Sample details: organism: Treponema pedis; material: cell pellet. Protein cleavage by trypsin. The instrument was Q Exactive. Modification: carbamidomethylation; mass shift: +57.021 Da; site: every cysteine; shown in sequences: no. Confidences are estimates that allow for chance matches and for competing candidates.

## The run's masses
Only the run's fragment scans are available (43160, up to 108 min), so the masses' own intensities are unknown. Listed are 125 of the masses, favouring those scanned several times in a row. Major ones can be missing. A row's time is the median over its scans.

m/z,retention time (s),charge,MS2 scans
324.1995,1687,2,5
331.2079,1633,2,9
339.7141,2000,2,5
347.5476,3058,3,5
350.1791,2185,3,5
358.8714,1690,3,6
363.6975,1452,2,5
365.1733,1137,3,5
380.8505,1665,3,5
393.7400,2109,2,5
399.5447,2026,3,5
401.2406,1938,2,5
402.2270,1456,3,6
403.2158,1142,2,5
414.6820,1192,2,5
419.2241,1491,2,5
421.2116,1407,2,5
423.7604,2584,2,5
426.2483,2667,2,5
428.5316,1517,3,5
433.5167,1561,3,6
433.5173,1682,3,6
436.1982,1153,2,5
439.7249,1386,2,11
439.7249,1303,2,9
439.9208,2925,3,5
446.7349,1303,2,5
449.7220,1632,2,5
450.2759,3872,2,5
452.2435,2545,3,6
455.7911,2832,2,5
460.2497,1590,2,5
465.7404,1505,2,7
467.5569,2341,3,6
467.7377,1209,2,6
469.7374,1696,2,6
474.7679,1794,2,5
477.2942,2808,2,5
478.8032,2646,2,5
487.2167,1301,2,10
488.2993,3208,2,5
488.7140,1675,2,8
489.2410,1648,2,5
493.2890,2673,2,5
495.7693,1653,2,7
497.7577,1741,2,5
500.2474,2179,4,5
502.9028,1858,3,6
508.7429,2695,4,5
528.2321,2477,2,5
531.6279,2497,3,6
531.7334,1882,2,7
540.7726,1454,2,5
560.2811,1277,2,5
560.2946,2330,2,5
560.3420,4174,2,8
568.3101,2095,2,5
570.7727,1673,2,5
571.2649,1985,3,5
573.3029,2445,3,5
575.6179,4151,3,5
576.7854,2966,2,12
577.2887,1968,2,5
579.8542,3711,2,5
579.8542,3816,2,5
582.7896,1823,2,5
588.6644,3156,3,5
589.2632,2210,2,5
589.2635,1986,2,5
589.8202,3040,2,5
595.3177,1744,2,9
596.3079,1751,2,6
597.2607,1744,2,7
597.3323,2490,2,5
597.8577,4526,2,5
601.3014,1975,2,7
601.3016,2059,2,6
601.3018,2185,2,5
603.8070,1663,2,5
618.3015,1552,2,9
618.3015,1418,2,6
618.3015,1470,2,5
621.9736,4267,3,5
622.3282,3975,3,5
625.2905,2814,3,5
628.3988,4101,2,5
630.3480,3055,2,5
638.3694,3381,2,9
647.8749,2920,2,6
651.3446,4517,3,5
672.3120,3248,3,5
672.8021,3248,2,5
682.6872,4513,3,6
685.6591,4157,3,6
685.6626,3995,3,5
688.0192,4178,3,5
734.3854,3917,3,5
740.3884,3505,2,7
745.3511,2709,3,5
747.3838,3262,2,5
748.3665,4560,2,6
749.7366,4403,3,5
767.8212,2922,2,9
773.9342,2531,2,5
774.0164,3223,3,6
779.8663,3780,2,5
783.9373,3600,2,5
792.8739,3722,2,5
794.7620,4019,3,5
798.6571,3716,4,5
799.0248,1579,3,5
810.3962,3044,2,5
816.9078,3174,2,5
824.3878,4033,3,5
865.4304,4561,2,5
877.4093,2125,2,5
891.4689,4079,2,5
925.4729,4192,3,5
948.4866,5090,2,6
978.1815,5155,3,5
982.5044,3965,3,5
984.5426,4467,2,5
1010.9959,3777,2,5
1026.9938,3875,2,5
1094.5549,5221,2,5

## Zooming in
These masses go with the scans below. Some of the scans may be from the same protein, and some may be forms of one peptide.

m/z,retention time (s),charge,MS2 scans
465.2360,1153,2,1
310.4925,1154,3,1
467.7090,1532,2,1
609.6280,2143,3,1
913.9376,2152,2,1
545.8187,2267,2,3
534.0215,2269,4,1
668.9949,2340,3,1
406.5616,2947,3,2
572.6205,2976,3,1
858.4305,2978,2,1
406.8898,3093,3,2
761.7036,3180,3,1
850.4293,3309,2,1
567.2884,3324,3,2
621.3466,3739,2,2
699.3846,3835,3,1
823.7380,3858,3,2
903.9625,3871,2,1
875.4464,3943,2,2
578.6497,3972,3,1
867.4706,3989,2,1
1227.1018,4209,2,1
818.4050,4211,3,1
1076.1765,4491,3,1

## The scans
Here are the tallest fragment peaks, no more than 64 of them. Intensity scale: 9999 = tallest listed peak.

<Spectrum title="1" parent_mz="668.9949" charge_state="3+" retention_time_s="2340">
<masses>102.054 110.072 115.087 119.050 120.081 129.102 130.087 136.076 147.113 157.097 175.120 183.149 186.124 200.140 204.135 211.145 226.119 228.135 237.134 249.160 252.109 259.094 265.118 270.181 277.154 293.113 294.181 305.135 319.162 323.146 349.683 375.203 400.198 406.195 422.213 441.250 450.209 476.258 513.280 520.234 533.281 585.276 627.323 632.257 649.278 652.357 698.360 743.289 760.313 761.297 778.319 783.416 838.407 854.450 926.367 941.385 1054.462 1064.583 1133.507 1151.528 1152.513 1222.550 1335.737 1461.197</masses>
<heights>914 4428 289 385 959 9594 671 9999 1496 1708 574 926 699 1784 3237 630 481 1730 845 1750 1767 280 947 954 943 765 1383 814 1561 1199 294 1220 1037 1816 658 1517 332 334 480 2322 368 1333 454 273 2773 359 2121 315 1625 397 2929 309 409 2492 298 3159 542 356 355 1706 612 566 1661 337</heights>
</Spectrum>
Leading candidate: GVIYVHNAPLYEENSDGK (confidence 99%)
Labelled peaks:
102.054 E immonium
110.072 H immonium
129.102 a2
130.087 y1-NH3
136.076 Y immonium
147.113 y1
157.097 b2
183.149 internal PL-CO
186.124 y2-H2O
204.135 y2
211.145 internal PL
237.134 internal VH
249.160 internal IY-CO
252.109 y5-NH3^2
259.094 internal EE
265.118 internal YE-CO
270.181 b3
277.154 internal IY
293.113 internal YE
319.162 y3
323.146 internal HNA
400.198 internal YVH
406.195 y4
422.213 internal VHNA
476.258 b9^2
513.280 internal IYVH
520.234 y5
632.257 y6-NH3
649.278 y6
760.313 y7-H2O
761.297 y7-NH3
778.319 y7
783.416 b7
854.450 b8
941.385 y8
1054.462 y9
1064.583 b10
1133.507 y10-H2O
1151.528 y10
1222.550 y11

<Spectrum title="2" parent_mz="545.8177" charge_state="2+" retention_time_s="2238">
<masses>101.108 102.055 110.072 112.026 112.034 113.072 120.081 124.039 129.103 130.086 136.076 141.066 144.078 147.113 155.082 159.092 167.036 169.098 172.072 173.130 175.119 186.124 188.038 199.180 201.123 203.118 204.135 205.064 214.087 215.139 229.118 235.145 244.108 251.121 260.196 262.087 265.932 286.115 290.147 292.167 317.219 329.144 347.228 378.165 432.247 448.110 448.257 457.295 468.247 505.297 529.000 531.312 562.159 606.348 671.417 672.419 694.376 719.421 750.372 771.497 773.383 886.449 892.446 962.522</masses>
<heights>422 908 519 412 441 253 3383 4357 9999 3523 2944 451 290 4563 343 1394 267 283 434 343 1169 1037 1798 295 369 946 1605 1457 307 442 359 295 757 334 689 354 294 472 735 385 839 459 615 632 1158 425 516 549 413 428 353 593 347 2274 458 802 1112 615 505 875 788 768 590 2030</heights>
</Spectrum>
Leading candidate: KGWITSASLK (confidence 99%)
Labelled peaks:
101.108 a1
129.103 y1-H2O
130.086 y1-NH3
147.113 y1
159.092 W immonium
169.098 b2-NH3
186.124 b2
260.196 y2
347.228 y3
505.297 y5
606.348 y6
719.421 y7
962.522 y9
Looks chimeric with: NGNIYVDLGK/2 at m/z 546.79, with b2 172.072, y2 204.135, b3 286.115, y3 317.219, y4 432.247, y5 531.312, y6 694.376

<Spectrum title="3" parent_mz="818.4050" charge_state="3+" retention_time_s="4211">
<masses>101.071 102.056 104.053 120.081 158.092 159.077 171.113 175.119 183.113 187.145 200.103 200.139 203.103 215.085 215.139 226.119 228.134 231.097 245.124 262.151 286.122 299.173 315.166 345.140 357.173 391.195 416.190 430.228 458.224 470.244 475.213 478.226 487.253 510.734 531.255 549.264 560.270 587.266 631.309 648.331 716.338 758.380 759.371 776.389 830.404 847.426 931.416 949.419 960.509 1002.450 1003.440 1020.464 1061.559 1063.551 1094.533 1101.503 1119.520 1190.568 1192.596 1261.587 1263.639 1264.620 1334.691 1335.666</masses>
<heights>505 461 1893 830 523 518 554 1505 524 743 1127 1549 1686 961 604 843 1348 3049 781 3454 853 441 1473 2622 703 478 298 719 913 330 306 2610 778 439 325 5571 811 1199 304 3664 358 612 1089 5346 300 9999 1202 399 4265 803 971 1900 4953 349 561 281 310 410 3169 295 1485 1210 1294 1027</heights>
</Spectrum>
Leading candidate: TENLEFGTGAVAAMTLAQVASESR (confidence 99%)
Labelled peaks:
101.071 Q immonium
102.056 E immonium
104.053 M immonium
120.081 F immonium
158.092 y1-NH3
159.077 internal GT
171.113 internal AV
175.119 y1
187.145 internal TL-CO
200.103 internal AQ
200.139 internal NL-CO
203.103 a2
215.139 internal TL
228.134 internal NL
231.097 b2
245.124 y2-NH3
262.151 y2
299.173 internal AQV
345.140 b3
391.195 y3
430.228 a4
458.224 b4
478.226 y4
531.255 y5-H2O
549.264 y5
587.266 b5
631.309 y6-NH3
648.331 y6
758.380 y7-H2O
776.389 y7
830.404 y8-NH3
847.426 y8
931.416 b9-H2O
949.419 b9
960.509 y9
1002.450 b10-H2O
1003.440 b10-NH3
1020.464 b10
1061.559 y10
1190.568 b12
1192.596 y11
1263.639 y12

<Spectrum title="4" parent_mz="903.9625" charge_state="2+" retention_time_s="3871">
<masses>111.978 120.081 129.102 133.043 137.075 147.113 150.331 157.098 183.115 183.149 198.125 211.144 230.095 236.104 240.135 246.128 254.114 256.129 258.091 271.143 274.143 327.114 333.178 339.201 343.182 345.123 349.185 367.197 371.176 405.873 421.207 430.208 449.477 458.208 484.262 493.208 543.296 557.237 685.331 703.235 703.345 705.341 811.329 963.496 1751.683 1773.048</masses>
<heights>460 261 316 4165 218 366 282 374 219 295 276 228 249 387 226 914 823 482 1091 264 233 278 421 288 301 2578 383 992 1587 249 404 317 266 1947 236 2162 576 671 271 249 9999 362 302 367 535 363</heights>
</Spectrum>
Leading candidate: SPCLISSVFIPLCGEK (confidence 90%)
Labelled peaks:
120.081 F immonium
129.102 y1-H2O
133.043 C(cam) immonium
147.113 y1
157.098 a2
183.149 internal IP-CO
211.144 internal IP
230.095 internal PC-CO
256.129 internal SSV-H2O
258.091 internal PC
274.143 internal SSV
327.114 b3-H2O
333.178 y3
345.123 b3
371.176 internal PCL
421.207 internal SSVF
458.208 b4
484.262 internal PCLI
493.208 y4
557.237 internal PLCGE
685.331 y6-H2O
703.345 y6
963.496 y8

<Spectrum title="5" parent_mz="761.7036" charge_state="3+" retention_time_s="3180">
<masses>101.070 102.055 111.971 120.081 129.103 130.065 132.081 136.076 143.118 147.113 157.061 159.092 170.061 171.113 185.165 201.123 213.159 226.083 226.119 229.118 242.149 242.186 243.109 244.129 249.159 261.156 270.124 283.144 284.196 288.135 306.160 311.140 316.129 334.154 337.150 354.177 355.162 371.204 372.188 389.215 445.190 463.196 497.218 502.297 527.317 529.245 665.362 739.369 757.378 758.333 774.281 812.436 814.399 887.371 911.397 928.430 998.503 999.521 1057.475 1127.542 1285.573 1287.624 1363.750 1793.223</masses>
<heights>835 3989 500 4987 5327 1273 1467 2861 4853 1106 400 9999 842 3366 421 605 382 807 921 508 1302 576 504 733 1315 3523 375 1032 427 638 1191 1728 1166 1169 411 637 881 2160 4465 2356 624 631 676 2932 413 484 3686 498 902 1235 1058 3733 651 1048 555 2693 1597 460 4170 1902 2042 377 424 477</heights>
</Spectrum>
Leading candidate: AVLKDDDGNEVEWFYIQNK (confidence 99%)
Labelled peaks:
101.070 Q immonium
102.055 E immonium
120.081 F immonium
129.103 y1-H2O
136.076 Y immonium
143.118 a2
147.113 y1
159.092 W immonium
171.113 b2
185.165 internal VL-CO
201.123 internal EV-CO
213.159 internal VL
229.118 internal EV
242.149 internal IQ
242.186 internal LK
243.109 internal QN
244.129 y2-NH3
261.156 y2
283.144 internal FY-CO
284.196 b3
288.135 internal EW-CO
306.160 internal WF-CO
311.140 internal FY
316.129 internal EW
334.154 internal WF
371.204 y3-H2O
372.188 y3-NH3
389.215 y3
445.190 internal EWF-H2O
463.196 internal EWF
497.218 internal WFY
502.297 y4
527.317 b5
529.245 b10^2
665.362 y5
739.369 b7-H2O
757.378 b7
812.436 y6
814.399 b8
911.397 b9-NH3
928.430 b9
998.503 y7
1057.475 b10
1127.542 y8
1285.573 b12

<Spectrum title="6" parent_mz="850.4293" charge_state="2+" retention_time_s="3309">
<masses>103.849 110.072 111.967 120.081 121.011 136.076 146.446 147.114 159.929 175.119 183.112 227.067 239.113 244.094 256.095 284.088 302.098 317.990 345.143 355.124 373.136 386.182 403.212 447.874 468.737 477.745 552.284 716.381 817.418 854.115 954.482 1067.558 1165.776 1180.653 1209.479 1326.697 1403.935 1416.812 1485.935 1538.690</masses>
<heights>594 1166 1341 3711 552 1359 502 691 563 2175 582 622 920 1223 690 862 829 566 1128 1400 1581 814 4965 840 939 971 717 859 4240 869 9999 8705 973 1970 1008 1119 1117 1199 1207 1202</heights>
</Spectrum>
Leading candidate: EDGAFIIHTLAEPMR (confidence 99%)
Labelled peaks:
110.072 H immonium
120.081 F immonium
175.119 y1
227.067 b2-H2O
239.113 internal HT
244.094 internal DGA
284.088 b3-H2O
302.098 b3
345.143 a4
355.124 b4-H2O
373.136 b4
386.182 y3-NH3
403.212 y3
468.737 y8-H2O^2
477.745 y8^2
716.381 y6
817.418 y7
954.482 y8
1067.558 y9
1180.653 y10

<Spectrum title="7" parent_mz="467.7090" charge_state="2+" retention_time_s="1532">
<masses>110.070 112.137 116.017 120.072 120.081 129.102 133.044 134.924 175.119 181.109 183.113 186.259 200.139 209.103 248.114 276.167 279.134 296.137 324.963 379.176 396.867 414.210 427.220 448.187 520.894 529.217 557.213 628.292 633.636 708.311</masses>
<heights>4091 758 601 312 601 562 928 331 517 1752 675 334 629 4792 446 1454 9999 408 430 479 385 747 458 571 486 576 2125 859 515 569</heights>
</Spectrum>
Leading candidate: HASTCVPY (confidence 90%)
Labelled peaks:
110.070 H immonium
133.044 C(cam) immonium
181.109 a2
209.103 b2
279.134 y2
296.137 b3
379.176 b4-H2O
448.187 internal STCV
529.217 a5
557.213 b5
708.311 y6-H2O

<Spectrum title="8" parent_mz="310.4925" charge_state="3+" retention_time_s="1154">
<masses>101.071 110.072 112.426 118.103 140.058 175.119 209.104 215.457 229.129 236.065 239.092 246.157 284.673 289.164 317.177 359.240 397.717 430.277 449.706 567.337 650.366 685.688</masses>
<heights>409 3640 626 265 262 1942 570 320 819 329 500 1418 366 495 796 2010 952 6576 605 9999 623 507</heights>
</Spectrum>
Leading candidate: AGSM(ox)HAIAR (confidence 99%)
Labelled peaks:
101.071 a2
110.072 H immonium
175.119 y1
209.104 internal HA
229.129 y2-NH3
246.157 y2
359.240 y3
430.277 y4
567.337 y5

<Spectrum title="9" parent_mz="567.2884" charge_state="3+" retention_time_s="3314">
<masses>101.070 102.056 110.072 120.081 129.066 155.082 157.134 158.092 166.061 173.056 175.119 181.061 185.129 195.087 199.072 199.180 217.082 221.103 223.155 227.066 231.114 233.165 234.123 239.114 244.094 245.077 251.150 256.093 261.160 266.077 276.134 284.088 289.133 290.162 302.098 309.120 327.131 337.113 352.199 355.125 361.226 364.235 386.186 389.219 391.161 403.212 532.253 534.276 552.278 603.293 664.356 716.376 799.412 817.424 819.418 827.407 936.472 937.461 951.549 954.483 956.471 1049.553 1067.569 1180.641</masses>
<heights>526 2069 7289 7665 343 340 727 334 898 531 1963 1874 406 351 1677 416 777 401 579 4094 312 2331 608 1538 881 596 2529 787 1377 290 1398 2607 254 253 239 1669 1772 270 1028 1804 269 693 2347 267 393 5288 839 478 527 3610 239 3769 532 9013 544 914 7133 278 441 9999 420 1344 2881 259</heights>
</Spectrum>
The same neutral mass as scan 6, in a different charge state and at about the same time. Shared peaks include scan 6's b3, y1, y3, y6, y7, y8, y9 and y10.
Leading candidate: EDGAFIIHTLAEPMR (confidence 99%)
Labelled peaks:
101.070 internal GA-CO
102.056 a1
110.072 H immonium
120.081 F immonium
129.066 internal GA
157.134 internal LA-CO
158.092 y1-NH3
173.056 internal DG
175.119 y1
185.129 internal LA
217.082 a2
221.103 internal HT-H2O
223.155 internal IH-CO
227.066 b2-H2O
233.165 internal FI-CO
239.114 internal HT
244.094 internal DGA
245.077 b2
251.150 internal IH
261.160 internal FI
276.134 internal GAF
284.088 b3-H2O
289.133 y2-NH3
302.098 b3
352.199 internal IHT
355.125 b4-H2O
364.235 internal IIH
386.186 y3-NH3
389.219 internal GAFI
391.161 internal DGAF
403.212 y3
532.253 y4
603.293 y5
664.356 y11^2
716.376 y6
799.412 y7-H2O
817.424 y7
936.472 y8-H2O
937.461 y8-NH3
954.483 y8
1049.553 y9-H2O
1067.569 y9
1180.641 y10

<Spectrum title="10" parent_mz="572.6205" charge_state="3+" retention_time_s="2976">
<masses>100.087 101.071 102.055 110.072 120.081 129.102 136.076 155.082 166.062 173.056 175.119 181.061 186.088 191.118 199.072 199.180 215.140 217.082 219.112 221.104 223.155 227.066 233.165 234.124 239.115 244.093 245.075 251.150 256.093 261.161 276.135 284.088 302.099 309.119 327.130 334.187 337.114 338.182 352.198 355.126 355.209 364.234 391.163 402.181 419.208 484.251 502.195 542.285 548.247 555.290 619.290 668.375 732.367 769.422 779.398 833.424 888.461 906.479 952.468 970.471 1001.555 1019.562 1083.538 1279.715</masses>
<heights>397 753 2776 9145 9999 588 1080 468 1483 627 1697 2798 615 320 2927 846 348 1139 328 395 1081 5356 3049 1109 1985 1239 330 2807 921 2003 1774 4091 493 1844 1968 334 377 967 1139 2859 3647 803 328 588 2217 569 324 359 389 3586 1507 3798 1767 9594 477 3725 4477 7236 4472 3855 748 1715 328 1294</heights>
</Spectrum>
Compared with scan 6, this peptide measures about 16.00 Da heavier. The peaks in common include scan 6's b3 and y1. Moved by the same mass: that scan's y3 to 419.208, y6 to 732.367, y7 to 833.424, y8 to 970.471.
Leading candidate: EDGAFIIHTLAEPM(ox)R (confidence 99%)
Labelled peaks:
102.055 a1
110.072 H immonium
120.081 F immonium
173.056 internal DG
175.119 y1
191.118 internal AF-CO
215.140 internal TL
217.082 a2
219.112 internal AF
221.104 internal HT-H2O
223.155 internal IH-CO
227.066 b2-H2O
233.165 internal FI-CO
239.115 internal HT
244.093 internal DGA
245.075 b2
251.150 internal IH
261.161 internal FI
276.135 internal GAF
284.088 b3-H2O
302.099 b3
334.187 internal IHT-H2O
352.198 internal IHT
355.126 b4-H2O
355.209 y3-CH4SO
364.234 internal IIH
391.163 internal DGAF
402.181 y3-NH3
419.208 y3
484.251 y4-CH4SO
502.195 b5-H2O
542.285 y9^2
548.247 y4
555.290 y5-CH4SO
619.290 y5
668.375 y6-CH4SO
732.367 y6
769.422 y7-CH4SO
833.424 y7
906.479 y8-CH4SO
952.468 y8-H2O
970.471 y8
1019.562 y9-CH4SO
1279.715 y11-CH4SO

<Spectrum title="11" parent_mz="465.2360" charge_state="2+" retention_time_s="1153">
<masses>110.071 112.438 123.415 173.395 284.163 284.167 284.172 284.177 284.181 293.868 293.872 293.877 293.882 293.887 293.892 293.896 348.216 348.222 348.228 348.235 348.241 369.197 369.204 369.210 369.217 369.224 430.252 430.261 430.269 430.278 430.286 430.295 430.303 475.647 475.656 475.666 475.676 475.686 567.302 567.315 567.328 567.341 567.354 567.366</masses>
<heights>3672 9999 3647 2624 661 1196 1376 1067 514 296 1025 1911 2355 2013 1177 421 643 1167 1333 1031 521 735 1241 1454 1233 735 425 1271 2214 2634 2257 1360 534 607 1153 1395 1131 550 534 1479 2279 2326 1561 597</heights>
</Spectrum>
Leading candidate: AGSM(ox)HAIAR (confidence 90%)
Labelled peaks:
110.071 H immonium
284.172 y5^2
430.278 y4
567.341 y5

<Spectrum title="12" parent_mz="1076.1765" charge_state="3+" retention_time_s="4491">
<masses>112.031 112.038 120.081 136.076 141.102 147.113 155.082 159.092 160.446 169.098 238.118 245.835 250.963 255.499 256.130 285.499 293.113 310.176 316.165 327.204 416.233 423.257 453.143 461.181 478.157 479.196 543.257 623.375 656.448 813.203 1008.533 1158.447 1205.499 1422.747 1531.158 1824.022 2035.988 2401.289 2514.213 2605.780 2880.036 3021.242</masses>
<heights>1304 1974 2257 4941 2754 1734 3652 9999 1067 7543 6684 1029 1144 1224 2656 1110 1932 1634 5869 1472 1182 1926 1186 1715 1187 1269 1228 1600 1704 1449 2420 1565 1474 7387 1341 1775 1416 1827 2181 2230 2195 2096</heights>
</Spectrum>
Leading candidate: EYWIQDYCYEPGTVPAFVAAQDTVLYK (confidence 90%)
Labelled peaks:
120.081 F immonium
136.076 Y immonium
147.113 y1
159.092 W immonium
238.118 internal PGT-H2O
256.130 internal PGT
293.113 b2
310.176 y2
316.165 internal PAF
423.257 y3
453.143 internal CYE
461.181 b3-H2O
479.196 b3
543.257 internal WIQD
623.375 y5
1008.533 y9
1158.447 b8
1422.747 y13

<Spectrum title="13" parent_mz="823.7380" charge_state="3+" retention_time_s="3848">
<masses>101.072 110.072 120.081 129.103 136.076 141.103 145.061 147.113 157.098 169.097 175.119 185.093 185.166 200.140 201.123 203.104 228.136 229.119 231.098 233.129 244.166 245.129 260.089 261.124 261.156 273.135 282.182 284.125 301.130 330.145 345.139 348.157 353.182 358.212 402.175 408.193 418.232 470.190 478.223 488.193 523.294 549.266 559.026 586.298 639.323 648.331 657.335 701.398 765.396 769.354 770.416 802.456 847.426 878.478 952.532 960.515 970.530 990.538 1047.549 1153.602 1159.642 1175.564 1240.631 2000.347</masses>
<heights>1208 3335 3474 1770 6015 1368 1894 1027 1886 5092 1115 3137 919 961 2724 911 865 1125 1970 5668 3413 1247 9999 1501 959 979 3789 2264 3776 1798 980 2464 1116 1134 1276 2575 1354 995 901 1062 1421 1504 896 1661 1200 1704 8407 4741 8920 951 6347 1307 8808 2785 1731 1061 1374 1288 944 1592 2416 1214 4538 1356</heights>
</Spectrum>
Against scan 3, this peptide measures about 16.00 Da heavier. Recurring here: that scan's b2, b3, y1, y4, y5, y6, y8 and y9.
Leading candidate: TENLEFGTGAVAAM(ox)TLAQVASESR (confidence 90%)
Labelled peaks:
101.072 Q immonium
120.081 F immonium
175.119 y1
203.104 a2
231.098 b2
345.139 b3
478.223 y4
549.266 y5
648.331 y6
847.426 y8
960.515 y9
1175.564 y23-H2O^2
Looks chimeric with: SGDLDPAILPFIM(ox)NK/2 at m/z 823.93, with b2 145.061, y1 147.113, b3 260.089, y2 261.156, y3 408.193, y6 765.396, y7 878.478

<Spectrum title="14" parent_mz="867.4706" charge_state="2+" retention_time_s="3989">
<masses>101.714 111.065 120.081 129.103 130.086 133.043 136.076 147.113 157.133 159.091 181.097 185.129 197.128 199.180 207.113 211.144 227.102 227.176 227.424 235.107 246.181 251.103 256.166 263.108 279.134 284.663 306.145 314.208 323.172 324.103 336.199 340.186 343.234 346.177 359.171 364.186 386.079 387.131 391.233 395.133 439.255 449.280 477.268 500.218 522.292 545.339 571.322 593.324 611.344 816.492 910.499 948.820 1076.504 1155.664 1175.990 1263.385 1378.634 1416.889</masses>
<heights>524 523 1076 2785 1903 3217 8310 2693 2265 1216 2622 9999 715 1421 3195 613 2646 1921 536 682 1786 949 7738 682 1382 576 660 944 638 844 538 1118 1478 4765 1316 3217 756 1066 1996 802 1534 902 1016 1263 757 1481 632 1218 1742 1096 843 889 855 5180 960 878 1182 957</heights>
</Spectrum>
Leading candidate: IAAYCPELVTAWIVK (confidence 99%)
Labelled peaks:
129.103 y1-H2O
130.086 y1-NH3
133.043 C(cam) immonium
136.076 Y immonium
147.113 y1
157.133 a2
159.091 W immonium
185.129 b2
207.113 internal AY-CO
227.102 internal PE
235.107 internal AY
246.181 y2
256.166 b3
306.145 internal AAY
314.208 internal LVT
324.103 internal YC
340.186 internal PEL
359.171 internal TAW
387.131 internal CPE
439.255 internal PELV
500.218 internal CPEL
545.339 y4
816.492 y7
1155.664 y10

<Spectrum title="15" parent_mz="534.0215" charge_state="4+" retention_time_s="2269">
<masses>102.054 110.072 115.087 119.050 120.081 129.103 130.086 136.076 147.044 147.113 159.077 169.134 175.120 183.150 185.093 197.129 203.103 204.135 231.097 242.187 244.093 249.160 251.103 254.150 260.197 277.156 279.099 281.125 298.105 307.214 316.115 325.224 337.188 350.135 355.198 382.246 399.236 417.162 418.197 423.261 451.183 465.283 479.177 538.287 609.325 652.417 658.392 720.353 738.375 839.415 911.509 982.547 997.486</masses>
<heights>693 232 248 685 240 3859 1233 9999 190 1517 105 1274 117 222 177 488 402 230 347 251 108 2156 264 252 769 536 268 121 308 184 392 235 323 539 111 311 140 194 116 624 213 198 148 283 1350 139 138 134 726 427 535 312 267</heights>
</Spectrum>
Compared with scan 1, the neutral mass is about 128.09 Da heavier. The peaks in common include scan 1's y1 and y2. Moved by the same mass: that scan's b7 to 911.509 (b8 here), b8 to 982.547 (b9 here).
Leading candidate: KGVIYVHNAPLYEENSDGK (confidence 90%)
Labelled peaks:
102.054 E immonium
110.072 H immonium
129.103 y1-H2O
130.086 y1-NH3
136.076 Y immonium
147.113 y1
204.135 y2
244.093 internal EN
399.236 b7^2
911.509 b8
982.547 b9
Looks chimeric with: YLKPVGTTEADYIK/3 at m/z 533.29, with y2 260.197, b2 277.156, y3 423.261, y4 538.287, y5 609.325, b6 658.392, y7 839.415, y9 997.486

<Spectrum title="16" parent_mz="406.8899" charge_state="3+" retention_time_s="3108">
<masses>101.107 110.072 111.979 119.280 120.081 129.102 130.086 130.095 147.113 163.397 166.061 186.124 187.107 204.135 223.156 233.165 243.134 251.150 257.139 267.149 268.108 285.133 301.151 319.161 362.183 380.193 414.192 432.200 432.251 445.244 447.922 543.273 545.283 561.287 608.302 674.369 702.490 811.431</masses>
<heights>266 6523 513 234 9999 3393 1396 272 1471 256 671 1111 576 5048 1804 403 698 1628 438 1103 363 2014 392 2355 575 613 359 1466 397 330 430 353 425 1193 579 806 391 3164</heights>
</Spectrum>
Leading candidate: IFFHIELN(deam)GK (confidence 99%)
Labelled peaks:
101.107 K immonium
110.072 H immonium
120.081 F immonium
129.102 y1-H2O
130.086 y1-NH3
147.113 y1
186.124 y2-H2O
187.107 y2-NH3
204.135 y2
223.156 internal HI-CO
233.165 a2
243.134 internal IE
251.150 internal HI
257.139 internal FH-CO
285.133 internal FH
301.151 y3-H2O
319.161 y3
362.183 internal HIE-H2O
380.193 internal HIE
432.200 internal FFH
432.251 y4
543.273 y5-H2O
545.283 b4
561.287 y5
674.369 y6
811.431 y7

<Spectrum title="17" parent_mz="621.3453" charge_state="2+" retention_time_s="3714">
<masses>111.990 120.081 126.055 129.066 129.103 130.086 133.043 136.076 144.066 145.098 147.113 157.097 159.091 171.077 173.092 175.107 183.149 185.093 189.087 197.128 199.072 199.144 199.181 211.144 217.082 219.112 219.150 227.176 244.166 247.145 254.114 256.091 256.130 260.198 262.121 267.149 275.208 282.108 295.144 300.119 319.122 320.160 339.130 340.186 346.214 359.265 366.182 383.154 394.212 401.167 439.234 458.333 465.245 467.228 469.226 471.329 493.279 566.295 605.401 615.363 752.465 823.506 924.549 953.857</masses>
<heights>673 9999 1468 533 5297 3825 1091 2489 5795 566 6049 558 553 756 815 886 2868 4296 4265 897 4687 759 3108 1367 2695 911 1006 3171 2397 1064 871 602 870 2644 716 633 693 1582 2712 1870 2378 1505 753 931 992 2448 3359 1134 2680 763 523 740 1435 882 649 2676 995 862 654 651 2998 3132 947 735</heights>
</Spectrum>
Leading candidate: DTTTAFFVVIK (confidence 99%)
Labelled peaks:
120.081 F immonium
129.103 y1-H2O
130.086 y1-NH3
147.113 y1
189.087 a2
199.072 b2-H2O
217.082 b2
260.198 y2
300.119 b3-H2O
320.160 internal TAF
346.214 internal FVV
359.265 y3
366.182 internal AFF
394.212 internal FFV
401.167 b4-H2O
458.333 y4
467.228 internal TAFF
493.279 internal FFVV
605.401 y5
752.465 y6
823.506 y7
924.549 y8

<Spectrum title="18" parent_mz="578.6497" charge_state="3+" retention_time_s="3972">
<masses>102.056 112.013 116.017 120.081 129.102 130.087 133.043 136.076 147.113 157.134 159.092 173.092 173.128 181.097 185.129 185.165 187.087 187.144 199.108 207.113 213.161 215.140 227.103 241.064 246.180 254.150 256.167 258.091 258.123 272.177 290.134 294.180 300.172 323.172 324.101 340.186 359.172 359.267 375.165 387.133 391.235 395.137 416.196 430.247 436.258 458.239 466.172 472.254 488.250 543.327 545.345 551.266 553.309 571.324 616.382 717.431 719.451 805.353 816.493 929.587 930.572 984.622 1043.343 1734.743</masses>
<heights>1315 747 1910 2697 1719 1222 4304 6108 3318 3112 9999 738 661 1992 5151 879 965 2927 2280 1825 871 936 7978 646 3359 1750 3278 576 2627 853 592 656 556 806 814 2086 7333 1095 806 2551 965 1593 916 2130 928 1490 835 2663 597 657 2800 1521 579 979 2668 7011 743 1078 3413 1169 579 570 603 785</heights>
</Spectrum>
The same neutral mass as scan 14, in a different charge state and at about the same time. The peaks in common include scan 14's b2, b3, y1, y2, y4 and y7.
Leading candidate: IAAYCPELVTAWIVK (confidence 99%)
Labelled peaks:
102.056 E immonium
129.102 y1-H2O
130.087 y1-NH3
133.043 C(cam) immonium
136.076 Y immonium
147.113 y1
157.134 a2
159.092 W immonium
173.092 internal TA
185.129 b2
185.165 internal LV-CO
199.108 internal PE-CO
213.161 internal LV
227.103 internal PE
246.180 y2
256.167 b3
258.091 internal CP
258.123 internal AW
272.177 internal WI-CO
300.172 internal WI
324.101 internal YC
340.186 internal PEL
359.172 internal TAW
359.267 y3
387.133 internal CPE
395.137 internal AYC
458.239 internal VTAW
472.254 internal TAWI
545.345 y4
616.382 y5
717.431 y6
805.353 b7
816.493 y7
929.587 y8

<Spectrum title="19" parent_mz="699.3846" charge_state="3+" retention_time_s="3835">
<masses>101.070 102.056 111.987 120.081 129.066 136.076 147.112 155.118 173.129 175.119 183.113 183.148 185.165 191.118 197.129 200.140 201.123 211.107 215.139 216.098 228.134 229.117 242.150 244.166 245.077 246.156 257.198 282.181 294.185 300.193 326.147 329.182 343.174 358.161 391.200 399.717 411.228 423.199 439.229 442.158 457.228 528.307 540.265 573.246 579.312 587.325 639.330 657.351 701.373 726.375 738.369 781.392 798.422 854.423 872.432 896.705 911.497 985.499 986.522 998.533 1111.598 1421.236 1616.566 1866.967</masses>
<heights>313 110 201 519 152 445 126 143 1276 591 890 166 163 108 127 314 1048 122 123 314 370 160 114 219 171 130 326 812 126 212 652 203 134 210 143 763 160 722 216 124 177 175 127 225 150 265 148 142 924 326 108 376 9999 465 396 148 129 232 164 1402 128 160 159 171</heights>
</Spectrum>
Leading candidate: VTVLDESQLLSIPNNLNAR (confidence 99%)
Labelled peaks:
101.070 Q immonium
102.056 E immonium
173.129 a2
175.119 y1
183.113 b2-H2O
200.140 internal NL-CO
201.123 b2
216.098 internal SQ
228.134 internal NL
229.117 internal LD
242.150 internal QL
245.077 internal DE
246.156 y2
282.181 b3-H2O
300.193 b3
326.147 internal PNN
329.182 internal SQL
343.174 y3-NH3
358.161 internal LDE
391.200 y7-NH3^2
399.717 y7^2
439.229 internal IPNN
457.228 internal VLDE
528.307 b5
587.325 y5
639.330 b6-H2O
657.351 b6
701.373 y6
726.375 b7-H2O
781.392 y7-NH3
798.422 y7
854.423 b8-H2O
872.432 b8
911.497 y8
998.533 y9

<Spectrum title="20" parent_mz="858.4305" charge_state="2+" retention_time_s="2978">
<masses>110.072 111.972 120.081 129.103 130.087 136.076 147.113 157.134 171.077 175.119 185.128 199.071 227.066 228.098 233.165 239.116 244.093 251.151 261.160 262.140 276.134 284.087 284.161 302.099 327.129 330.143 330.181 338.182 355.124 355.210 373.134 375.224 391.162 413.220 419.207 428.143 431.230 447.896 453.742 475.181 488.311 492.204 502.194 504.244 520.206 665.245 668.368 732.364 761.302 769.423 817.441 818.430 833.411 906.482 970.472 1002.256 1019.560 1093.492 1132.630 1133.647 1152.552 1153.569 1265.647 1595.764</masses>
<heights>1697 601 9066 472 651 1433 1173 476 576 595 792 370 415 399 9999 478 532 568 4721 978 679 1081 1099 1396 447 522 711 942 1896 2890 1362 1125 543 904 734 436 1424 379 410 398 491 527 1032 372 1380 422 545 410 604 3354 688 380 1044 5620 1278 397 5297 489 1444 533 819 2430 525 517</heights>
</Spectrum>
Same neutral mass as scan 10, in a different charge state and at about the same time. Shared peaks include that scan's b3, y1, y3, y6, y7 and y8.
Leading candidate: EDGAFIIHTLAEPM(ox)R (confidence 99%)
Labelled peaks:
110.072 H immonium
120.081 F immonium
175.119 y1
227.066 b2-H2O
244.093 internal DGA
276.134 internal GAF
284.087 b3-H2O
302.099 b3
355.124 b4-H2O
355.210 y3-CH4SO
373.134 b4
391.162 internal DGAF
419.207 y3
502.194 b5-H2O
520.206 b5
668.368 y6-CH4SO
732.364 y6
769.423 y7-CH4SO
833.411 y7
906.482 y8-CH4SO
970.472 y8
1019.560 y9-CH4SO

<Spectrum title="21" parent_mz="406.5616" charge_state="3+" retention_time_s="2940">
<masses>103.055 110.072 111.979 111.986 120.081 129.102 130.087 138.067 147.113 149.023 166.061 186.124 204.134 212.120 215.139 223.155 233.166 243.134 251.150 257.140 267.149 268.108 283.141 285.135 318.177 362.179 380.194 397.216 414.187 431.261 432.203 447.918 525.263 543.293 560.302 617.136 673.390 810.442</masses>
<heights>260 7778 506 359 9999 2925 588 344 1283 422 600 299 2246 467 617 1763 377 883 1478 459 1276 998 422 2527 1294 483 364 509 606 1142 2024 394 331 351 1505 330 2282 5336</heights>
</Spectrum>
Compared with scan 16, this peptide measures about 0.98 Da lighter. Shared peaks include scan 16's y1 and y2. Moved by the same mass: that scan's y3 to 318.177, y4 to 431.261, y5 to 560.302, y6 to 673.390, y7 to 810.442.
Leading candidate: IFFHIELNGK (confidence 99%)
Labelled peaks:
110.072 H immonium
120.081 F immonium
129.102 y1-H2O
130.087 y1-NH3
147.113 y1
186.124 y2-H2O
204.134 y2
215.139 internal IE-CO
223.155 internal HI-CO
233.166 a2
243.134 internal IE
251.150 internal HI
257.140 internal FH-CO
285.135 internal FH
318.177 y3
362.179 internal HIE-H2O
380.194 internal HIE
397.216 y7-NH3^2
431.261 y4
432.203 internal FFH
560.302 y5
673.390 y6
810.442 y7

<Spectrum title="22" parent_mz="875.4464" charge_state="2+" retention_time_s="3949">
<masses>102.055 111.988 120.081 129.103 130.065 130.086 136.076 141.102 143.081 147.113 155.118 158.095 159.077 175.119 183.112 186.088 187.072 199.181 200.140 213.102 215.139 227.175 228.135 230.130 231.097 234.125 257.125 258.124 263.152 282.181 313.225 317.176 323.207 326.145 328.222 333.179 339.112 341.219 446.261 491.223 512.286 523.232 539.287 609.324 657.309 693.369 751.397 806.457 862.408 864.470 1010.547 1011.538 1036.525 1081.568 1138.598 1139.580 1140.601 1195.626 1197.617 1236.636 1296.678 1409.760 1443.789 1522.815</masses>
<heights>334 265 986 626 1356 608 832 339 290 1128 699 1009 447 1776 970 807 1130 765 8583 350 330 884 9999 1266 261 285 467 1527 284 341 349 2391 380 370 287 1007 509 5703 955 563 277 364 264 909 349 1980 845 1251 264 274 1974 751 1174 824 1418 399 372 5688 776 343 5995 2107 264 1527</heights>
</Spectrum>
Leading candidate: WAANASLGDIAAYLGEK (confidence 90%)
Labelled peaks:
102.055 E immonium
129.103 y1-H2O
130.086 y1-NH3
136.076 Y immonium
147.113 y1
230.130 a2
258.124 b2
333.179 y3
446.261 y4
609.324 y5
751.397 y7
1036.525 y10
1236.636 y12

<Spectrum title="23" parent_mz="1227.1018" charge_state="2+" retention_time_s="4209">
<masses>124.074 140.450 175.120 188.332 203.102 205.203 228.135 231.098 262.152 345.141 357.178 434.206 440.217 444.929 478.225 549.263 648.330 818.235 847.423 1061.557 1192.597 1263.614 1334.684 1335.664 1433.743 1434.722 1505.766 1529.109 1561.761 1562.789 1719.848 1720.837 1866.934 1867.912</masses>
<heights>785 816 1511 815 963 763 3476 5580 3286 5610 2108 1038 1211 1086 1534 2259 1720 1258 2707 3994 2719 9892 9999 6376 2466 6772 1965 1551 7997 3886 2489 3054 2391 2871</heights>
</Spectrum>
The same neutral mass as scan 3, in a different charge state and at about the same time. Recurring here: that scan's y1, y2, y4, y5, y6, y8, y10 and y11.
Leading candidate: TENLEFGTGAVAAMTLAQVASESR (confidence 99%)
Labelled peaks:
175.120 y1
203.102 a2
228.135 internal NL
231.098 b2
262.152 y2
345.141 b3
357.178 internal ENL
440.217 b4-H2O
478.225 y4
549.263 y5
648.330 y6
847.423 y8
1061.557 y10
1192.597 y11
1334.684 y13
1433.743 y14
1866.934 y19

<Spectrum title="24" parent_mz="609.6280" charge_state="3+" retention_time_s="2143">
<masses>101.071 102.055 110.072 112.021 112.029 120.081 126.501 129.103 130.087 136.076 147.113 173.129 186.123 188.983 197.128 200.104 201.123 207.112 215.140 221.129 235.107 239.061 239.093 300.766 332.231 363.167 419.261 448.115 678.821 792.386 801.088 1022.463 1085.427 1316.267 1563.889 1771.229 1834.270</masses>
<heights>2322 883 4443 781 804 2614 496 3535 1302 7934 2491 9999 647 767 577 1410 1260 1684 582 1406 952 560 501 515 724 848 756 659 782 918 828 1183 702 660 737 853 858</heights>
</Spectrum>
Leading candidate: SLYAQLETEEDESGKK (confidence 90%)
Labelled peaks:
101.071 Q immonium
102.055 E immonium
129.103 y1-H2O
130.087 y1-NH3
136.076 Y immonium
147.113 y1
173.129 a2
186.123 internal GK
200.104 internal AQ
201.123 b2
207.112 internal YA-CO
235.107 internal YA
332.231 y3
363.167 internal YAQ
419.261 y4
792.386 y7
1022.463 y9

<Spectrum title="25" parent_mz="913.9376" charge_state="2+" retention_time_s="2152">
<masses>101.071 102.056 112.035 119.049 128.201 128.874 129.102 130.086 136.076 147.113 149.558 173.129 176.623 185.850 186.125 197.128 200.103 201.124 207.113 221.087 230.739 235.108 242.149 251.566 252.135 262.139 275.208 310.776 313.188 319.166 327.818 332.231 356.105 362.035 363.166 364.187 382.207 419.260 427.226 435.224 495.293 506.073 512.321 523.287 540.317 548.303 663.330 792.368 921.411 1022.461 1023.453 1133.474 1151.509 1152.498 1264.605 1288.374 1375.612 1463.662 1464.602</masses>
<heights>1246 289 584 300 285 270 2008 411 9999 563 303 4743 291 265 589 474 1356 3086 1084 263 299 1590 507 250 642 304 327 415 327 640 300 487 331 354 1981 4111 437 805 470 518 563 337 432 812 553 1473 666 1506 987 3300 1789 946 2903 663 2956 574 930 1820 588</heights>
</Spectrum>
The same neutral mass as scan 24, at another charge and at about the same time. The peaks in common include scan 24's b2, y1, y3, y4, y7 and y9.
Leading candidate: SLYAQLETEEDESGKK (confidence 99%)
Labelled peaks:
101.071 Q immonium
102.056 E immonium
129.102 y1-H2O
130.086 y1-NH3
136.076 Y immonium
147.113 y1
173.129 a2
186.125 internal GK
200.103 internal AQ
201.124 b2
207.113 internal YA-CO
235.108 internal YA
242.149 internal QL
275.208 y2
313.188 internal AQL
332.231 y3
363.166 internal YAQ
364.187 b3
419.260 y4
435.224 b4
548.303 y5
663.330 y6
792.368 y7
921.411 y8
1022.461 y9
1151.509 y10
1264.605 y11
1375.612 y12-NH3

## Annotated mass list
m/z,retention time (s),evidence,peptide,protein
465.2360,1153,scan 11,AGSM(ox)HAIAR,Na+/H+ antiporter NhaC (S6A3F2)
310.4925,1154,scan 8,AGSM(ox)HAIAR,Na+/H+ antiporter NhaC (S6A3F2)
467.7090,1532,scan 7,HASTCVPY,Na+/H+ antiporter NhaC (S6A3F2)
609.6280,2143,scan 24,SLYAQLETEEDESGKK,Na+/H+ antiporter NhaC (S6A3F2)
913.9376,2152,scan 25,SLYAQLETEEDESGKK,Na+/H+ antiporter NhaC (S6A3F2)
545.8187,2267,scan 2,KGWITSASLK,Lipoprotein (S5ZSA3)
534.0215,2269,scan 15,KGVIYVHNAPLYEENSDGK,Lipoprotein (S5ZSA3)
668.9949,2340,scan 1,GVIYVHNAPLYEENSDGK,Lipoprotein (S5ZSA3)
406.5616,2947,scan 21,IFFHIELNGK,Lipoprotein (S5ZSA3)
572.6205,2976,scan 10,EDGAFIIHTLAEPM(ox)R,Na+/H+ antiporter NhaC (S6A3F2)
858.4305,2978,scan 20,EDGAFIIHTLAEPM(ox)R,Na+/H+ antiporter NhaC (S6A3F2)
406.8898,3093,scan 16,IFFHIELN(deam)GK,Lipoprotein (S5ZSA3)
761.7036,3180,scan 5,AVLKDDDGNEVEWFYIQNK,Lipoprotein (S5ZSA3)
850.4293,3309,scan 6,EDGAFIIHTLAEPMR,Na+/H+ antiporter NhaC (S6A3F2)
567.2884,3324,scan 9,EDGAFIIHTLAEPMR,Na+/H+ antiporter NhaC (S6A3F2)
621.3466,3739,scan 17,DTTTAFFVVIK,opuD1
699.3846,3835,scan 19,VTVLDESQLLSIPNNLNAR,Lipoprotein (S5ZSA3)
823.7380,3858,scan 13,TENLEFGTGAVAAM(ox)TLAQVASESR,Lipoprotein (S5ZSA3)
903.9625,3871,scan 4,SPCLISSVFIPLCGEK,opuD1
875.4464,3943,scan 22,WAANASLGDIAAYLGEK,Lipoprotein (S5ZSA3)
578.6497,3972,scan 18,IAAYCPELVTAWIVK,Lipoprotein (S5ZSA3)
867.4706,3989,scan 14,IAAYCPELVTAWIVK,Lipoprotein (S5ZSA3)
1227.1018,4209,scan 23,TENLEFGTGAVAAMTLAQVASESR,Lipoprotein (S5ZSA3)
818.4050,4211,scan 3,TENLEFGTGAVAAMTLAQVASESR,Lipoprotein (S5ZSA3)
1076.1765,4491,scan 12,EYWIQDYCYEPGTVPAFVAAQDTVLYK,Lipoprotein (S5ZSA3)

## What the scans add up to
- Scans 1, 2, 3, 5, 12, 13, 14, 15, 16, 18, 19, 21, 22 and 23: 10 peptides of Lipoprotein (TPE_0459, S5ZSA3, Treponema pedis). These scans cover residues 66-84, 87-103, 115-151, 191-205, 211-234, 286-304, 321-339 and 342-351 of its 353 residues.
- Scans 4 and 17: 2 peptides of Choline/carnitine/betaine transporter OpuD1 (opuD1, S5ZJ74, Treponema pedis). These scans cover residues 161-176 and 378-388 of its 495 residues.
- Scans 6, 7, 8, 9, 10, 11, 20, 24 and 25: 4 peptides of Na+/H+ antiporter NhaC (TPE_1010, S6A3F2, Treponema pedis). These scans cover residues 102-110, 160-174, 242-257 and 436-443 of its 462 residues.